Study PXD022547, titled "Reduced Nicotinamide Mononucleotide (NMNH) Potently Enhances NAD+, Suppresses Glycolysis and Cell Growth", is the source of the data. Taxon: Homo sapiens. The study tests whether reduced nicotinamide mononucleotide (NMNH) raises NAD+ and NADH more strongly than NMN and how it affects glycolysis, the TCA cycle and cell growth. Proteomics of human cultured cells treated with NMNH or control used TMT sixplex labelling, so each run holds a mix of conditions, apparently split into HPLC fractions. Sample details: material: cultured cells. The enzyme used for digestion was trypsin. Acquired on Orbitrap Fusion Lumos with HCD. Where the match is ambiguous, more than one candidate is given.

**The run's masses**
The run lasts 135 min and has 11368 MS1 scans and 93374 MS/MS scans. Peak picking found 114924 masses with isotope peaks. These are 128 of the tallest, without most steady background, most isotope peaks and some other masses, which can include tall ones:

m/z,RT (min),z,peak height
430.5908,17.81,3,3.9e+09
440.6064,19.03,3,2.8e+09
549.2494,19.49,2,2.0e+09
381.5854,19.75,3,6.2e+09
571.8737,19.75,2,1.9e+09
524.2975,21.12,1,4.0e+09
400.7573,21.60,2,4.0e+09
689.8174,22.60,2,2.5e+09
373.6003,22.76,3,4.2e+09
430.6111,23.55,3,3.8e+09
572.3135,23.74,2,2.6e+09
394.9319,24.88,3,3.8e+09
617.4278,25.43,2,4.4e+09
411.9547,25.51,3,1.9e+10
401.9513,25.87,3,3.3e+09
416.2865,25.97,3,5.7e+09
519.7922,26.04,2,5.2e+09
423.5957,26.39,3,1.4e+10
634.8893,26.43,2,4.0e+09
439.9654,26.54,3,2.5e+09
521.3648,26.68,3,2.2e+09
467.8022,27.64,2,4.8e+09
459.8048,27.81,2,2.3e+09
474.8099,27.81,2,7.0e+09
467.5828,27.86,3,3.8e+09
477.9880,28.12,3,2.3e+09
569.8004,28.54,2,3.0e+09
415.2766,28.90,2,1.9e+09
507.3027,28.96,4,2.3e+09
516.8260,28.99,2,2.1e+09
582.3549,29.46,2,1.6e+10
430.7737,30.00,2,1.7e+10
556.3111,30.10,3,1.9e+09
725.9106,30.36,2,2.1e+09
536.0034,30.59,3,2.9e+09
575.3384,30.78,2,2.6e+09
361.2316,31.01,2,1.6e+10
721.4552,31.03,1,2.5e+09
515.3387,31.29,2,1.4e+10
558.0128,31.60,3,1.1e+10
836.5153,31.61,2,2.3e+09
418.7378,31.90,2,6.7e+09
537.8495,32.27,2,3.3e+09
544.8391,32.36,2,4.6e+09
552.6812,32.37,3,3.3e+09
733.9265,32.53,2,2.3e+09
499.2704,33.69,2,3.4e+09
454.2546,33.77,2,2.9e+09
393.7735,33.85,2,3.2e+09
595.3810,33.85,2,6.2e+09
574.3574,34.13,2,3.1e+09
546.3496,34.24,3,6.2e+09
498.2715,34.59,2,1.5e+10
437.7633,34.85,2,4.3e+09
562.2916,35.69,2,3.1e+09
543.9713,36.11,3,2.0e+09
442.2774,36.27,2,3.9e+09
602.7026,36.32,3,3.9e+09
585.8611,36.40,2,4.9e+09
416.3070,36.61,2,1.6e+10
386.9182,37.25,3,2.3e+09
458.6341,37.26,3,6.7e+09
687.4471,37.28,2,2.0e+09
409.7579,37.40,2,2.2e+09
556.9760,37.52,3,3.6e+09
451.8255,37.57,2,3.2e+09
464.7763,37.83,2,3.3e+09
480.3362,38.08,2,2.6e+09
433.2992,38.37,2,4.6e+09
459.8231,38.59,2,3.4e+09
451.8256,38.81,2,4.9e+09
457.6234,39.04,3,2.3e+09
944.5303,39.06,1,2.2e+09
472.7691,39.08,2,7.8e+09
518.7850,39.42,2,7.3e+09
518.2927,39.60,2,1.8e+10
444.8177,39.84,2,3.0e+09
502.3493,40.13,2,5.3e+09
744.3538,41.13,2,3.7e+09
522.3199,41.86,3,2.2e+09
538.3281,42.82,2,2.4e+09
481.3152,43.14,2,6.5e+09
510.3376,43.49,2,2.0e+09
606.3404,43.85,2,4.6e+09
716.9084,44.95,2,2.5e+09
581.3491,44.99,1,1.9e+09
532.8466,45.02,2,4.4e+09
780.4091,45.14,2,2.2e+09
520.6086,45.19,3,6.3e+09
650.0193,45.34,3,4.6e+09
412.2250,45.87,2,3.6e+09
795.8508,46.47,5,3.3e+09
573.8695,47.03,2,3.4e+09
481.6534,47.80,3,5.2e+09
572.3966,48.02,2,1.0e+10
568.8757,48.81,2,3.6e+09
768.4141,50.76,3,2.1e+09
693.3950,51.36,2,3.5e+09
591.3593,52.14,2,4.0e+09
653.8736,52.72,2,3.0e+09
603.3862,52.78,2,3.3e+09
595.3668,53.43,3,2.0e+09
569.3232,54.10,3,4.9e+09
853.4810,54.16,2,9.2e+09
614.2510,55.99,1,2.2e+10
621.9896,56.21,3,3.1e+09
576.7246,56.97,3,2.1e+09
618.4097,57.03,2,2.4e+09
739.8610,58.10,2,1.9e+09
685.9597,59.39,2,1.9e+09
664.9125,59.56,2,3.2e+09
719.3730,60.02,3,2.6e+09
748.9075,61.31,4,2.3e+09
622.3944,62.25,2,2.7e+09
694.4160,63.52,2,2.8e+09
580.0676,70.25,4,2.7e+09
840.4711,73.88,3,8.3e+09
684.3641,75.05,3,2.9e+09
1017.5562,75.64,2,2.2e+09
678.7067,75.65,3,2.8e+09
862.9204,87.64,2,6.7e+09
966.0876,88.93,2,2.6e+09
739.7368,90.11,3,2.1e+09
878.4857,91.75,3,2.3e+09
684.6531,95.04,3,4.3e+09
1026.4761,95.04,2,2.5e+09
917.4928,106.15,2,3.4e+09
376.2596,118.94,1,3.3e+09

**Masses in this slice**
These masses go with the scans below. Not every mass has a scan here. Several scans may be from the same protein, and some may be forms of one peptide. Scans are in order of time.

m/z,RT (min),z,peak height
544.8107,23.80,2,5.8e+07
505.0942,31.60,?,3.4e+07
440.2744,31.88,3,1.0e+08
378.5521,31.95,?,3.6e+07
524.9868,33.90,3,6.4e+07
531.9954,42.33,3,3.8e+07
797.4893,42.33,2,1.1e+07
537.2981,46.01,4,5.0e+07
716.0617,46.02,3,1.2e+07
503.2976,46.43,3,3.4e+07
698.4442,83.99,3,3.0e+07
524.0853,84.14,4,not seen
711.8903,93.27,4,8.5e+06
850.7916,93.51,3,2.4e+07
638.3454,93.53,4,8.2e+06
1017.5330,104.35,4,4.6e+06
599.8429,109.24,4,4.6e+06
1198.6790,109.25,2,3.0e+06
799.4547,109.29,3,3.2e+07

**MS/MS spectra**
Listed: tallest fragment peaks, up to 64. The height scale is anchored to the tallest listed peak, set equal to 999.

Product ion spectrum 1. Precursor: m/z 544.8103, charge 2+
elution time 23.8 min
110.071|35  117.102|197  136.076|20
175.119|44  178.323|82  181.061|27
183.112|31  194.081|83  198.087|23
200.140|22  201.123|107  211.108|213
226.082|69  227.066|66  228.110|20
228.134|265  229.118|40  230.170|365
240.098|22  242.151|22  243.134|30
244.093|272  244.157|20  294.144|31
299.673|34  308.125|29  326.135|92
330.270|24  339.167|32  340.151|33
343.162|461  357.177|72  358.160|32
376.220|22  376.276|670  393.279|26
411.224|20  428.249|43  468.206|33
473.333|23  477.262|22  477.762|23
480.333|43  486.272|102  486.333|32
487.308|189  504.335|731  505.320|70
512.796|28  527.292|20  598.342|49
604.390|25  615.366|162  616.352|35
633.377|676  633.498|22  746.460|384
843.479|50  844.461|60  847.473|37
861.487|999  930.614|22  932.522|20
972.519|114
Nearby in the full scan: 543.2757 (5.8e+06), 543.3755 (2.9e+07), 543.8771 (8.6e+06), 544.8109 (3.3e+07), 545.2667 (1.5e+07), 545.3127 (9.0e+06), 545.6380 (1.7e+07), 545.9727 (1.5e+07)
Best match: VQDLEQK[TMT6plex]
ID confidence: very strong
Source protein: Signal transducer and activator of transcription 3 (STAT3, P40763)
Peak annotations: 376.276 [y1], 504.335 [y2], 633.377 [y3], 746.460 [y4], 861.487 [y5], 228.134 [b2], 343.162 [b3], 487.308 [y2-NH3], 615.366 [y3-H2O], 616.352 [y3-NH3], 843.479 [y5-H2O], 844.461 [y5-NH3], 972.519 [y6-NH3], 486.272 [y6-H2O++], 211.108 [b2-NH3], 326.135 [b3-NH3], 200.140 [a2], 201.123 [int. DL-CO], 229.118 [int. DL], 243.134 [int. LE], 244.093 [int. QD], 340.151 [int. DLE-H2O], 357.177 [int. QDL], 358.160 [int. DLE], 230.170 [tag ion]

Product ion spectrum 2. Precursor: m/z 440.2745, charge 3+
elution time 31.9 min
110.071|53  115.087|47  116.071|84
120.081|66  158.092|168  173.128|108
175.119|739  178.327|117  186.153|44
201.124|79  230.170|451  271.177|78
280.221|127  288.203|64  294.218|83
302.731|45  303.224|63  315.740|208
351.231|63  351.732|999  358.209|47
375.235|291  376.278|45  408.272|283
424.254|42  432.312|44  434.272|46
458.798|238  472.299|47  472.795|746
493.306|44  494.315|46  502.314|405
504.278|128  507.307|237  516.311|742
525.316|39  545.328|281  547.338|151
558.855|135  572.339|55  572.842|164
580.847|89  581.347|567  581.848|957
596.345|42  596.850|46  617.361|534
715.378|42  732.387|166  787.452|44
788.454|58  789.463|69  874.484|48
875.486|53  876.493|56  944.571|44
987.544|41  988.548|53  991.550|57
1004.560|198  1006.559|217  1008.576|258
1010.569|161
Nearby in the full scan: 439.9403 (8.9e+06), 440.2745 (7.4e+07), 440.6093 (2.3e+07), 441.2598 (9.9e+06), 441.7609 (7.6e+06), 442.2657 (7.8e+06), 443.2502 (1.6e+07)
Best match: [TMT6plex]-K[TMT6plex]DIESIR
ID confidence: very strong
Source protein: Aspartate--tRNA ligase, mitochondrial (DARS2, Q6PI48)
Peak annotations: 175.119 [y1], 288.203 [y2], 375.235 [y3], 504.278 [y4], 617.361 [y5], 732.387 [y6], 294.218 [b1++], 351.732 [b2++], 408.272 [b3++], 472.795 [b4++], 516.311 [b5++], 158.092 [y1-NH3], 271.177 [y2-NH3], 358.209 [y3-NH3], 507.307 [b5-H2O++], 434.272 [p-H2O+++], 173.128 [int. SI-CO], 201.124 [int. SI], 230.170 [tag ion]

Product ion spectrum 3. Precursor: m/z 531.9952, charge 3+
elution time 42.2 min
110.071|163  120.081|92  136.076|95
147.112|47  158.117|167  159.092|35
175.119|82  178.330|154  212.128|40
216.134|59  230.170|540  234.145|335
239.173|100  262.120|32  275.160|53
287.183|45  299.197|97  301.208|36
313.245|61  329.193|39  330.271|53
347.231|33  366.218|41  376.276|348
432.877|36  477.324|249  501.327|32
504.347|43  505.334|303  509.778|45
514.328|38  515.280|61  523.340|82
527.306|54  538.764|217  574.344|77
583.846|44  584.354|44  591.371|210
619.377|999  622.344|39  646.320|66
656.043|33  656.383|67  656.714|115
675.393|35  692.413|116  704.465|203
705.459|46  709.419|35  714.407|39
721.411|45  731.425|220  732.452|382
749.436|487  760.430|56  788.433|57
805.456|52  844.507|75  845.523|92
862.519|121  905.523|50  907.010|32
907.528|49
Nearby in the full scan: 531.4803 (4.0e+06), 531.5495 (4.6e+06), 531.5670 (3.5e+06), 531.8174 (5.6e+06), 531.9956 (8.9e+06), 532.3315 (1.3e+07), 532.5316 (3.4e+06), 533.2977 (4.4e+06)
Best match: K[TMT6plex]FNILGTNTK[TMT6plex]
ID confidence: strong
Source protein: Signal transducer and activator of transcription 3 (STAT3, P40763)
Peak annotations: 376.276 [y1], 477.324 [y2], 591.371 [y3], 692.413 [y4], 749.436 [y5], 862.519 [y6], 505.334 [b2], 619.377 [b3], 574.344 [y3-NH3], 287.183 [y3-H2O++], 675.393 [y4-NH3], 731.425 [y5-H2O], 366.218 [y5-H2O++], 844.507 [y6-H2O], 330.271 [a1], 262.120 [int. FN], 120.081 [Imm-F], 230.170 [tag ion]

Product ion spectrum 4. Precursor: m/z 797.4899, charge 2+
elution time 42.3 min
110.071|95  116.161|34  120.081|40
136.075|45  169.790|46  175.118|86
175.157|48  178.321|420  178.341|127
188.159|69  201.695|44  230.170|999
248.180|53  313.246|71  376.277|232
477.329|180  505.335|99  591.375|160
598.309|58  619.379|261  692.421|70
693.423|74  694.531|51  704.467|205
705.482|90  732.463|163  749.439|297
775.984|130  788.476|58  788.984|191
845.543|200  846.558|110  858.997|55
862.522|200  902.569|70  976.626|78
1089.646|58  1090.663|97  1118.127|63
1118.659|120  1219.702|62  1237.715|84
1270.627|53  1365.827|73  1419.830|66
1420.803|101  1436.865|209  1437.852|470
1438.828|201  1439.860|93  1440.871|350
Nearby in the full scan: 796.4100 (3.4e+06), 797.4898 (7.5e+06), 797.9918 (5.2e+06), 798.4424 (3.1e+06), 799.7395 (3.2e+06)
Same neutral mass as scan 3, in a different charge state and at about the same time. The peaks in common include scan 3's b2, b3, y1, y2, y4, y5 and y6.
Best match: K[TMT6plex]FNILGTNTK[TMT6plex]
ID confidence: strong
Could also be: [TMT6plex]-KFNILGTNTK[TMT6plex] (very weak)
Too few site-determining ions to place the modification firmly.
Source protein: Signal transducer and activator of transcription 3 (STAT3, P40763)
Peak annotations (best match): 376.277 [y1], 477.329 [y2], 692.421 [y4], 749.439 [y5], 862.522 [y6], 1089.646 [y8], 505.335 [b2], 619.379 [b3], 732.463 [b4], 845.543 [b5], 902.569 [b6], 1219.702 [y9-NH3], 704.467 [a4], 788.984 [p-NH3++], 120.081 [Imm-F], 230.170 [tag ion]

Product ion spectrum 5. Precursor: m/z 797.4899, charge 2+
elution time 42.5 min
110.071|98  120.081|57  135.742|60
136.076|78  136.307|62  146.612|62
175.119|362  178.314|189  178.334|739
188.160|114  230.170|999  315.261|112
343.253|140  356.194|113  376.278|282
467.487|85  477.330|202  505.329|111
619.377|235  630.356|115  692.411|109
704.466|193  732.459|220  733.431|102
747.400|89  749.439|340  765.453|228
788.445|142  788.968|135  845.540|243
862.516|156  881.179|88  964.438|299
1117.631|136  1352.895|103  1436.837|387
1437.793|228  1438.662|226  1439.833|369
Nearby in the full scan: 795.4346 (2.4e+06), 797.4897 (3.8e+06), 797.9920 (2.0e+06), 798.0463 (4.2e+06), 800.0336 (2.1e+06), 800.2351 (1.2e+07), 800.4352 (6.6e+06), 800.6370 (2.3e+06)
Same precursor as scan 4 and at about the same time. Recurring here: scan 4's b3, b4, b5, y1, y2, y4, y5 and y6.
Best match: K[TMT6plex]FNILGTNTK[TMT6plex]
ID confidence: strong
Could also be: [TMT6plex]-KFNILGTNTK[TMT6plex] (very weak)
Too few site-determining ions to place the modification firmly.
Source protein: Signal transducer and activator of transcription 3 (STAT3, P40763)
Peak annotations (best match): 376.278 [y1], 477.330 [y2], 692.411 [y4], 749.439 [y5], 862.516 [y6], 505.329 [b2], 619.377 [b3], 732.459 [b4], 845.540 [b5], 704.466 [a4], 788.968 [p-NH3++], 120.081 [Imm-F], 230.170 [tag ion]

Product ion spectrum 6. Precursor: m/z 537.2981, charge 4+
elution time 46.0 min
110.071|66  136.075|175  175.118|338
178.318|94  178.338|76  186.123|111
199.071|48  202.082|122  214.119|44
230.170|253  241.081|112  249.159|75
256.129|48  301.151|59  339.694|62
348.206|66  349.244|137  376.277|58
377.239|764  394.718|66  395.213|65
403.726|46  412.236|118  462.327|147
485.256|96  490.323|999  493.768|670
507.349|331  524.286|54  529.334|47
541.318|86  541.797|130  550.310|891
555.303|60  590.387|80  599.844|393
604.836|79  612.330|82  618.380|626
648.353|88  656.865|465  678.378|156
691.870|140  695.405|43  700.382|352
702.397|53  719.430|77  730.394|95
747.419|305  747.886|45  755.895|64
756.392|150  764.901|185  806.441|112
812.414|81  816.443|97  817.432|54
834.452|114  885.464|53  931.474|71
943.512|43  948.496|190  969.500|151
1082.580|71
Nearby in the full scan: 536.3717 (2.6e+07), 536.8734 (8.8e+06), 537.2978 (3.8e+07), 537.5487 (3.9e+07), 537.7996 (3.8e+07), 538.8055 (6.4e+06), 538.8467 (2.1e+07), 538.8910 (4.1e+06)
Best match: [TMT6plex]-FLQESNVLYQHNLRR
ID confidence: very strong
Source protein: Signal transducer and activator of transcription 3 (STAT3, P40763)
Peak annotations: 175.118 [y1], 695.405 [y5], 348.206 [y5++], 412.236 [y6++], 493.768 [y7++], 550.310 [y8++], 599.844 [y9++], 656.865 [y10++], 700.382 [y11++], 764.901 [y12++], 377.239 [b1], 490.323 [b2], 618.380 [b3], 747.419 [b4], 834.452 [b5], 948.496 [b6], 541.318 [y4-NH3], 678.378 [y5-NH3], 339.694 [y5-NH3++], 806.441 [y6-NH3], 403.726 [y6-NH3++], 969.500 [y7-NH3], 485.256 [y7-NH3++], 1082.580 [y8-NH3], 541.797 [y8-NH3++], 648.353 [y10-NH3++], 691.870 [y11-NH3++], 755.895 [y12-H2O++], 756.392 [y12-NH3++], 730.394 [b4-NH3], 816.443 [b5-H2O], 817.432 [b5-NH3], 931.474 [b6-NH3], 349.244 [a1], 462.327 [a2], 590.387 [a3], 719.430 [a4], 186.123 [int. NV-CO], 202.082 [int. SN], 214.119 [int. NV], 301.151 [int. SNV], 110.071 [Imm-H], 136.075 [Imm-Y], 230.170 [tag ion]

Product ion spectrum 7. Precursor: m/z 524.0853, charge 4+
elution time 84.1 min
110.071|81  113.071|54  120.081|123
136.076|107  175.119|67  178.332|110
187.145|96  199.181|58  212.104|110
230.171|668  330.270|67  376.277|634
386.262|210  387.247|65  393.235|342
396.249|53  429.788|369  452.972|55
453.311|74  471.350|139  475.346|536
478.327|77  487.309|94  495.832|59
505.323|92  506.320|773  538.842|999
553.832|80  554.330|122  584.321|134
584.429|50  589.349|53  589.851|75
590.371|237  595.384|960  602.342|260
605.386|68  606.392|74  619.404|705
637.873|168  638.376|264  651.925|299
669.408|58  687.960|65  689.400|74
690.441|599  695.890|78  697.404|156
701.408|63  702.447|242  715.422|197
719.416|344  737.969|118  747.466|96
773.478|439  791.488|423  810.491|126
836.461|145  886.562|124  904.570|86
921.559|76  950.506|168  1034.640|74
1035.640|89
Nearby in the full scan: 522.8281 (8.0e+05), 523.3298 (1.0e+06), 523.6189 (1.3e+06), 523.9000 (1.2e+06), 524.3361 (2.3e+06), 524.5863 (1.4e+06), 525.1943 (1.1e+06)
Best match: [TMT6plex]-YILATLLK[TMT6plex]EDVK[TMT6plex]
ID confidence: very strong
Source protein: Aspartate--tRNA ligase, mitochondrial (DARS2, Q6PI48)
Peak annotations: 376.277 [y1], 475.346 [y2], 590.371 [y3], 719.416 [y4], 538.842 [y5++], 595.384 [y6++], 651.925 [y7++], 702.447 [y8++], 737.969 [y9++], 393.235 [b1], 506.320 [b2], 619.404 [b3], 690.441 [b4], 791.488 [b5], 904.570 [b6], 687.960 [b8++], 701.408 [y4-H2O], 773.478 [b5-H2O], 886.562 [b6-H2O], 478.327 [a2], 471.350 [int. LK[TMT6plex]], 487.309 [int. K[TMT6plex]E], 715.422 [int. LK[TMT6plex]ED], 136.076 [Imm-Y], 230.171 [tag ion]

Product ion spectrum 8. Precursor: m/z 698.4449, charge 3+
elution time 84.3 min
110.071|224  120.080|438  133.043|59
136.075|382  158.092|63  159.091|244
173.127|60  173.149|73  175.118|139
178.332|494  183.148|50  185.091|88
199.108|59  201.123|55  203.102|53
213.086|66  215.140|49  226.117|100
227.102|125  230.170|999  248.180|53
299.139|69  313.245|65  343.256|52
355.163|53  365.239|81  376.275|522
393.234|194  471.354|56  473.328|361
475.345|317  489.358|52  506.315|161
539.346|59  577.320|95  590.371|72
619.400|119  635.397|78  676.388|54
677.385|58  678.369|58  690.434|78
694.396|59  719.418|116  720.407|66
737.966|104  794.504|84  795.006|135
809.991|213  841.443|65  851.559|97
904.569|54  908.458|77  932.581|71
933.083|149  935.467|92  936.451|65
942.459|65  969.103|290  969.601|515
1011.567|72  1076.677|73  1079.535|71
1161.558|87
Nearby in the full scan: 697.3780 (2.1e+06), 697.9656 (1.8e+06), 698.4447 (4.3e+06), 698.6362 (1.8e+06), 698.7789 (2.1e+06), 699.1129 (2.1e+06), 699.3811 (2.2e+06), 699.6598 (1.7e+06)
Same neutral mass as scan 7, in a different charge state and at about the same time. The peaks in common include scan 7's b3, b4, b6, y1, y2, y3, y4 and y9++.
Best match: [TMT6plex]-YILATLLK[TMT6plex]EDVK[TMT6plex]
ID confidence: very strong
Source protein: Aspartate--tRNA ligase, mitochondrial (DARS2, Q6PI48)
Peak annotations: 376.275 [y1], 475.345 [y2], 590.371 [y3], 719.418 [y4], 1076.677 [y5], 737.966 [y9++], 794.504 [y10++], 393.234 [b1], 506.315 [b2], 619.400 [b3], 690.434 [b4], 904.569 [b6], 809.991 [b10++], 365.239 [a1], 136.075 [Imm-Y], 230.170 [tag ion], 795.006 [y10++ isotope]

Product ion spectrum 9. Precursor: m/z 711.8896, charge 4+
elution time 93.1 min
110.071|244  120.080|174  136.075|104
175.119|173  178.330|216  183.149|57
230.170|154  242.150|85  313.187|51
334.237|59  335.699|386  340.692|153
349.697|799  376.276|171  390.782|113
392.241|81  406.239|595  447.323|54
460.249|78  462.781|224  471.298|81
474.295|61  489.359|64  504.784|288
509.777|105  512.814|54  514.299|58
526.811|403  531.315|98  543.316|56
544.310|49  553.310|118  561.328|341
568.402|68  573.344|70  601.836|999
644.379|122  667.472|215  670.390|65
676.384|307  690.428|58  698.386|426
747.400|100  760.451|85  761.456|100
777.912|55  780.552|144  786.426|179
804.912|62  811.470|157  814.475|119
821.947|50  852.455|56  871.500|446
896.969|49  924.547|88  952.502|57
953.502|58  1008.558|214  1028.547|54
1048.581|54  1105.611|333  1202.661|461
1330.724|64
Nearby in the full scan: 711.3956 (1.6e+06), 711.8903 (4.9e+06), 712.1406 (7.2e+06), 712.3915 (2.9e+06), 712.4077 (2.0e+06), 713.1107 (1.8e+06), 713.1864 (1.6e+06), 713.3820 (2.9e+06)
Best match: [TMT6plex]-MLSHLLQALDYGAPPHGGIALGLDR
ID confidence: very strong
Source protein: Aspartate--tRNA ligase, mitochondrial (DARS2, Q6PI48)
Peak annotations: 175.119 [y1], 460.249 [y4], 644.379 [y6], 814.475 [y8], 871.500 [y9], 1008.558 [y10], 504.784 [y10++], 1105.611 [y11], 553.310 [y11++], 1202.661 [y12], 601.836 [y12++], 1330.724 [y14], 747.400 [y15++], 804.912 [y16++], 896.969 [y18++], 474.295 [b2], 561.328 [b3], 698.386 [b4], 349.697 [b4++], 811.470 [b5], 406.239 [b5++], 924.547 [b6], 462.781 [b6++], 526.811 [b7++], 676.384 [b10++], 786.426 [b12++], 821.947 [b13++], 544.310 [y11-H2O++], 543.316 [b3-H2O], 340.692 [b4-H2O++], 777.912 [b12-NH3++], 670.390 [a4], 242.150 [int. LQ], 313.187 [int. LQA], 110.071 [Imm-H], 136.075 [Imm-Y], 230.170 [tag ion]

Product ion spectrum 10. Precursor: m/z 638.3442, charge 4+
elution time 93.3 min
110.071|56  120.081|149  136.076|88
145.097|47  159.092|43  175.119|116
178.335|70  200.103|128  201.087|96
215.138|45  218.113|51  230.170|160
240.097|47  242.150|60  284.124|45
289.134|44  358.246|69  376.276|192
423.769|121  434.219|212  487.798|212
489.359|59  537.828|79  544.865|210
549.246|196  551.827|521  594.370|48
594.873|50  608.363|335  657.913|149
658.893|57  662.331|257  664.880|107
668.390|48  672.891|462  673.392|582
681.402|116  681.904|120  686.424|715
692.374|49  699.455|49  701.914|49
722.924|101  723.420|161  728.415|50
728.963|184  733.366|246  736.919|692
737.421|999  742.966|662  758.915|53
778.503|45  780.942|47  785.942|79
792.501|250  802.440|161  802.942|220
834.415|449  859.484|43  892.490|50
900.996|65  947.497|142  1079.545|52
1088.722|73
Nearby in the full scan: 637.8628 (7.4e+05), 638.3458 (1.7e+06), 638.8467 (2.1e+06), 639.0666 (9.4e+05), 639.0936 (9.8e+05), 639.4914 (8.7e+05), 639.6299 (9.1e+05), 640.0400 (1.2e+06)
Best match: [TMT6plex]-QK[TMT6plex]MQQLEQMLTALDQMR
ID confidence: very strong
Source protein: Signal transducer and activator of transcription 3 (STAT3, P40763)
Peak annotations: 175.119 [y1], 434.219 [y3], 549.246 [y4], 662.331 [y5], 733.366 [y6], 834.415 [y7], 947.497 [y8], 358.246 [b2++], 423.769 [b3++], 487.798 [b4++], 551.827 [b5++], 608.363 [b6++], 672.891 [b7++], 736.919 [b8++], 802.440 [b9++], 289.134 [y2-NH3], 900.996 [b11-NH3++], 230.170 [tag ion], 673.392 [b7++ isotope], 737.421 [b8++ isotope], 802.942 [b9++ isotope]

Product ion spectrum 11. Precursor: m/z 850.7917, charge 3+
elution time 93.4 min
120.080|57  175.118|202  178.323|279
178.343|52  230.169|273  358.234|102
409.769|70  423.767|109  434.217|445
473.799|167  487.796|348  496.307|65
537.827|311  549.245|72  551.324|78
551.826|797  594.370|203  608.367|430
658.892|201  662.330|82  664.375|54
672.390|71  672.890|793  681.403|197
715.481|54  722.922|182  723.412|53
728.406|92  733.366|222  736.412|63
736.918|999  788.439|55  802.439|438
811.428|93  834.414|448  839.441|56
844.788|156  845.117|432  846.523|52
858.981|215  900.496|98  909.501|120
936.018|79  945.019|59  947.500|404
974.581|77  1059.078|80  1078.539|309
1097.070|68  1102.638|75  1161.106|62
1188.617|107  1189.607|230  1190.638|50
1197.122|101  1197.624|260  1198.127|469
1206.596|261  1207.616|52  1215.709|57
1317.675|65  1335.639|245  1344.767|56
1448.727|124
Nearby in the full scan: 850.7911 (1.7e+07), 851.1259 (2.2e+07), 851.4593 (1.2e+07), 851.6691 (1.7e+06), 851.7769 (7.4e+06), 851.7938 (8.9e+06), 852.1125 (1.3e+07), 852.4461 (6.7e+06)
The same neutral mass as scan 10, in a different charge state and at about the same time. Recurring here: that scan's b9++, y1, y3, y4, y5, y6, y7 and y8.
Best match: [TMT6plex]-QK[TMT6plex]MQQLEQMLTALDQMR
ID confidence: very strong
Source protein: Signal transducer and activator of transcription 3 (STAT3, P40763)
Peak annotations: 175.118 [y1], 434.217 [y3], 549.245 [y4], 662.330 [y5], 733.366 [y6], 834.414 [y7], 947.500 [y8], 1078.539 [y9], 1206.596 [y10], 1335.639 [y11], 1448.727 [y12], 1097.070 [y16++], 715.481 [b2], 846.523 [b3], 423.767 [b3++], 974.581 [b4], 487.796 [b4++], 1102.638 [b5], 551.826 [b5++], 608.367 [b6++], 1344.767 [b7], 672.890 [b7++], 736.918 [b8++], 802.439 [b9++], 858.981 [b10++], 909.501 [b11++], 945.019 [b12++], 1059.078 [b14++], 1188.617 [b16++], 664.375 [b7-NH3++], 728.406 [b8-NH3++], 900.496 [b11-H2O++], 936.018 [b12-H2O++], 844.788 [p-H2O+++], 845.117 [p-NH3+++], 230.169 [tag ion]

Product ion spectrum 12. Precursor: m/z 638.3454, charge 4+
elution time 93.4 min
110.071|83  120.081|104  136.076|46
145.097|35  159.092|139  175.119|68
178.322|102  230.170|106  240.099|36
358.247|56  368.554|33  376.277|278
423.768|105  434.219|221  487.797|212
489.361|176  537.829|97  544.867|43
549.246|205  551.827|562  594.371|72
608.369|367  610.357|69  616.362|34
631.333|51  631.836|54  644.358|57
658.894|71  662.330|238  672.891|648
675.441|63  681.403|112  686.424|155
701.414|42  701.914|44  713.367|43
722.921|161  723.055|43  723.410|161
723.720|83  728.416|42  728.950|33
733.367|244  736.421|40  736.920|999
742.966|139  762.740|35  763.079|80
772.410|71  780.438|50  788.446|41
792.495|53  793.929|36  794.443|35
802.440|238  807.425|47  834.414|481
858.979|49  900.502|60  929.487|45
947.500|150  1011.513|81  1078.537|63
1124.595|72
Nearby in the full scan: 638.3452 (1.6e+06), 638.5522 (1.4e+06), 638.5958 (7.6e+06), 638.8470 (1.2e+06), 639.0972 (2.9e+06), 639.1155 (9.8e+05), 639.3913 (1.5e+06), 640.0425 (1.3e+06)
The same neutral mass as scan 11, in a different charge state and at about the same time. Recurring here: scan 11's y1, y3, y4, y5, y6, y7, y8 and y9.
Best match: [TMT6plex]-QK[TMT6plex]MQQLEQMLTALDQMR
ID confidence: very strong
Source protein: Signal transducer and activator of transcription 3 (STAT3, P40763)
Peak annotations: 175.119 [y1], 434.219 [y3], 549.246 [y4], 662.330 [y5], 733.367 [y6], 834.414 [y7], 947.500 [y8], 1078.537 [y9], 358.247 [b2++], 423.768 [b3++], 487.797 [b4++], 551.827 [b5++], 608.369 [b6++], 672.891 [b7++], 736.920 [b8++], 802.440 [b9++], 858.979 [b10++], 929.487 [y8-H2O], 793.929 [b9-NH3++], 900.502 [b11-H2O++], 230.170 [tag ion]

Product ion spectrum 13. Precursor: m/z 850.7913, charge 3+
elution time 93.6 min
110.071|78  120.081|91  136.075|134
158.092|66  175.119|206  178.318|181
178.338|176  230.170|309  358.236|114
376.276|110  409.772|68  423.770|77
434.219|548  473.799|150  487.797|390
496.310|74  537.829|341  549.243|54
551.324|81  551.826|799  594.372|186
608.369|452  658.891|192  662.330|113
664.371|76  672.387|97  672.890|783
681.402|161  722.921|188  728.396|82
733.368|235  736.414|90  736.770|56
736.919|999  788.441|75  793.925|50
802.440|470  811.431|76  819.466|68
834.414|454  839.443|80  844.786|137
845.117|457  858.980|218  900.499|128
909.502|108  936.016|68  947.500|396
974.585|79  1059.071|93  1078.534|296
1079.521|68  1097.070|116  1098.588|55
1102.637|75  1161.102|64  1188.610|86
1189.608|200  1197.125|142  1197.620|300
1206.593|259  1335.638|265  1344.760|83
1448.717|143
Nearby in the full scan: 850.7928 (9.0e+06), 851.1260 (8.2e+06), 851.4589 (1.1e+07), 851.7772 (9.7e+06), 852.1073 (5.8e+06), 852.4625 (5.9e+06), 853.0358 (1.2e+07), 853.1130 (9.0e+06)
Same neutral mass as scan 12, in a different charge state and at about the same time. Shared peaks include scan 12's y1, y3, y4, y5, y6, y7, y8 and y9.
Best match: [TMT6plex]-QK[TMT6plex]MQQLEQMLTALDQMR
ID confidence: very strong
Source protein: Signal transducer and activator of transcription 3 (STAT3, P40763)
Peak annotations: 175.119 [y1], 434.219 [y3], 549.243 [y4], 662.330 [y5], 733.368 [y6], 834.414 [y7], 947.500 [y8], 1078.534 [y9], 1206.593 [y10], 1335.638 [y11], 1448.717 [y12], 1097.070 [y16++], 423.770 [b3++], 974.585 [b4], 487.797 [b4++], 1102.637 [b5], 551.826 [b5++], 608.369 [b6++], 1344.760 [b7], 672.890 [b7++], 736.919 [b8++], 802.440 [b9++], 858.980 [b10++], 909.502 [b11++], 1059.071 [b14++], 1188.610 [b16++], 158.092 [y1-NH3], 664.371 [b7-NH3++], 728.396 [b8-NH3++], 793.925 [b9-NH3++], 900.499 [b11-H2O++], 936.016 [b12-H2O++], 844.786 [p-H2O+++], 845.117 [p-NH3+++], 230.170 [tag ion]

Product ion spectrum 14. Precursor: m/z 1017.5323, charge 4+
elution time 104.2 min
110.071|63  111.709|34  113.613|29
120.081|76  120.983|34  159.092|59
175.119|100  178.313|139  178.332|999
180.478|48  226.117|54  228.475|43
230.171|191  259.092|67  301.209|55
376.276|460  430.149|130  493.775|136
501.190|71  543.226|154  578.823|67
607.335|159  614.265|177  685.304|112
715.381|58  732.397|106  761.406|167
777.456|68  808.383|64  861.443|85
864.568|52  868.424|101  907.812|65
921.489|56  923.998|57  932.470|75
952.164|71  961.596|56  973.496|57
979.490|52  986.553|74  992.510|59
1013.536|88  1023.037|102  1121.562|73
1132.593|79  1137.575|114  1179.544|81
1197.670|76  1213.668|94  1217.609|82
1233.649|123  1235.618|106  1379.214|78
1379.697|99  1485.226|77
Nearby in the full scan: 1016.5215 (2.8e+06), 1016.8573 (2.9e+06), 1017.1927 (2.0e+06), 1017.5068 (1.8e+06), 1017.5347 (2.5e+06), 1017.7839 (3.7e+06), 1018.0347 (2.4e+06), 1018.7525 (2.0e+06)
Best match: [TMT6plex]-RQQIAC[Carbamidomethyl]IGGPPNIC[Carbamidomethyl]LDRLENWITSLAESQLQTR
ID confidence: strong
Source protein: Signal transducer and activator of transcription 3 (STAT3, P40763)
Peak annotations: 175.119 [y1], 732.397 [y6], 861.443 [y7], 932.470 [y8], 1132.593 [y10], 1233.649 [y11], 1023.037 [y17++], 1379.214 [y23++], 952.164 [y24+++], 986.553 [b6], 493.775 [b6++], 578.823 [b8++], 1213.668 [b9], 607.335 [b9++], 761.406 [b12++], 907.812 [b21+++], 715.381 [y6-NH3], 159.092 [Imm-W], 230.171 [tag ion]

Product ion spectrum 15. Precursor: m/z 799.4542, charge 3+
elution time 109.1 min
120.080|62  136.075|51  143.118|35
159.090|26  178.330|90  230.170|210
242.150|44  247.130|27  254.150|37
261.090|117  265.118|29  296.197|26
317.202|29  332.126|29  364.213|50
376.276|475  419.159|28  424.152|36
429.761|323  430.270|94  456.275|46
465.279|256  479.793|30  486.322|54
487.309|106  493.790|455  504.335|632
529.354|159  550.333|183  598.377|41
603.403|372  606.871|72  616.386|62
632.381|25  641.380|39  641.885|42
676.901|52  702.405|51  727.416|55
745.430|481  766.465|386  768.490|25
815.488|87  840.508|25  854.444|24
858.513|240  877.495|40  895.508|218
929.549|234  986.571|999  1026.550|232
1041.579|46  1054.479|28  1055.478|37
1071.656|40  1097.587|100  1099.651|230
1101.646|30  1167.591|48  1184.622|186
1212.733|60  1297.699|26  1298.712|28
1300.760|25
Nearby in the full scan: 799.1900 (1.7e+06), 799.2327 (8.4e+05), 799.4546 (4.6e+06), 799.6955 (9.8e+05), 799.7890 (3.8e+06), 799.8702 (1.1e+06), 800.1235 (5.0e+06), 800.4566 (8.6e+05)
Best match: [TMT6plex]-SIVSELAGLLSAMEYVQK[TMT6plex]
ID confidence: very strong
Source protein: Signal transducer and activator of transcription 3 (STAT3, P40763)
Peak annotations: 376.276 [y1], 504.335 [y2], 603.403 [y3], 766.465 [y4], 895.508 [y5], 1026.550 [y6], 1097.587 [y7], 1184.622 [y8], 1297.699 [y9], 317.202 [b1], 529.354 [b3], 616.386 [b4], 745.430 [b5], 858.513 [b6], 929.549 [b7], 986.571 [b8], 1099.651 [b9], 1212.733 [b10], 486.322 [y2-H2O], 487.309 [y2-NH3], 877.495 [y5-H2O], 1167.591 [y8-NH3], 598.377 [b4-H2O], 727.416 [b5-H2O], 840.508 [b6-H2O], 1071.656 [a9], 242.150 [int. LAG], 261.090 [int. ME], 332.126 [int. AME], 419.159 [int. SAME], 424.152 [int. MEY], 136.075 [Imm-Y], 230.170 [tag ion], 1298.712 [y9 isotope]

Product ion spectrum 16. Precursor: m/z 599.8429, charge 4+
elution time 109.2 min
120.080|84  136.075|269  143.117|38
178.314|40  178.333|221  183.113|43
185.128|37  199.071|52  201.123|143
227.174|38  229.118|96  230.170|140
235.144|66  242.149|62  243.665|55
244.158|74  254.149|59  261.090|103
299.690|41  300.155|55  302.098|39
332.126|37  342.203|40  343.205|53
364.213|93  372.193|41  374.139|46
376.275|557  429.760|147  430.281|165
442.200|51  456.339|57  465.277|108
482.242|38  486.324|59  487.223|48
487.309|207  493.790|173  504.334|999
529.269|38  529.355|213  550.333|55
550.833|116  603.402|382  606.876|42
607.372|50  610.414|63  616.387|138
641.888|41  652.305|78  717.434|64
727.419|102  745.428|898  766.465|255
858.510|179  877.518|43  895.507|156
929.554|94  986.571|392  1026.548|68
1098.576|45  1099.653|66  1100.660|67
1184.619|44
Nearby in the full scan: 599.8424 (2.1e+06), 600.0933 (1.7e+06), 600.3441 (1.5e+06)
Same neutral mass as scan 15, at another charge and at about the same time. Recurring here: scan 15's b9, y1, y2, y3, y4, y5, y6 and y8.
Best match: [TMT6plex]-SIVSELAGLLSAMEYVQK[TMT6plex]
ID confidence: very strong
Source protein: Signal transducer and activator of transcription 3 (STAT3, P40763)
Peak annotations: 376.275 [y1], 504.334 [y2], 603.402 [y3], 766.465 [y4], 895.507 [y5], 1026.548 [y6], 1184.619 [y8], 430.281 [b2], 529.355 [b3], 616.387 [b4], 745.428 [b5], 858.510 [b6], 929.554 [b7], 986.571 [b8], 1099.653 [b9], 486.324 [y2-H2O], 487.309 [y2-NH3], 244.158 [y2-NH3++], 727.419 [b5-H2O], 717.434 [a5], 183.113 [int. LS-H2O], 185.128 [int. LA], 201.123 [int. LS], 227.174 [int. LL], 242.149 [int. LAG], 261.090 [int. ME], 332.126 [int. AME], 136.075 [Imm-Y], 230.170 [tag ion], 1100.660 [b9 isotope]

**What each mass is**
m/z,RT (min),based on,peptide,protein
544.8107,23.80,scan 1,VQDLEQK[TMT6plex],STAT3
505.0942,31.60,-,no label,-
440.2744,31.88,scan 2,[TMT6plex]-K[TMT6plex]DIESIR,DARS2
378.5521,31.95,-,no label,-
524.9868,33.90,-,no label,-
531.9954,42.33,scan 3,K[TMT6plex]FNILGTNTK[TMT6plex],STAT3
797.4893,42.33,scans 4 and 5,K[TMT6plex]FNILGTNTK[TMT6plex] (site uncertain),STAT3
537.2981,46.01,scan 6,[TMT6plex]-FLQESNVLYQHNLRR,STAT3
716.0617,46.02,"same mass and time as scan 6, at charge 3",[TMT6plex]-FLQESNVLYQHNLRR,STAT3
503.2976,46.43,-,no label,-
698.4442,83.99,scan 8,[TMT6plex]-YILATLLK[TMT6plex]EDVK[TMT6plex],DARS2
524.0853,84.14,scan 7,[TMT6plex]-YILATLLK[TMT6plex]EDVK[TMT6plex],DARS2
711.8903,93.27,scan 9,[TMT6plex]-MLSHLLQALDYGAPPHGGIALGLDR,DARS2
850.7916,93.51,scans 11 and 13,[TMT6plex]-QK[TMT6plex]MQQLEQMLTALDQMR,STAT3
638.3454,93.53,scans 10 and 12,[TMT6plex]-QK[TMT6plex]MQQLEQMLTALDQMR,STAT3
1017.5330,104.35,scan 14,[TMT6plex]-RQQIAC[Carbamidomethyl]IGGPPNIC[Carbamidomethyl]LDRLENWITSLAESQLQTR,STAT3
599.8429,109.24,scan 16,[TMT6plex]-SIVSELAGLLSAMEYVQK[TMT6plex],STAT3
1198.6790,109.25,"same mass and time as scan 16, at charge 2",[TMT6plex]-SIVSELAGLLSAMEYVQK[TMT6plex],STAT3
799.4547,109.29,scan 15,[TMT6plex]-SIVSELAGLLSAMEYVQK[TMT6plex],STAT3

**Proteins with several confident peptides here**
- Scans 1, 3, 4, 5, 6, 10, 11, 12, 13, 14, 15 and 16: 6 peptides of Signal transducer and activator of transcription 3 (STAT3, P40763). These scans cover residues 71-85, 155-161, 198-214, 216-233, 246-278 and 383-392 of its 770 residues.
- Scans 2, 7, 8 and 9: 3 peptides of Aspartate--tRNA ligase, mitochondrial (DARS2, Q6PI48). These scans cover residues 382-388 and 551-587 of its 645 residues.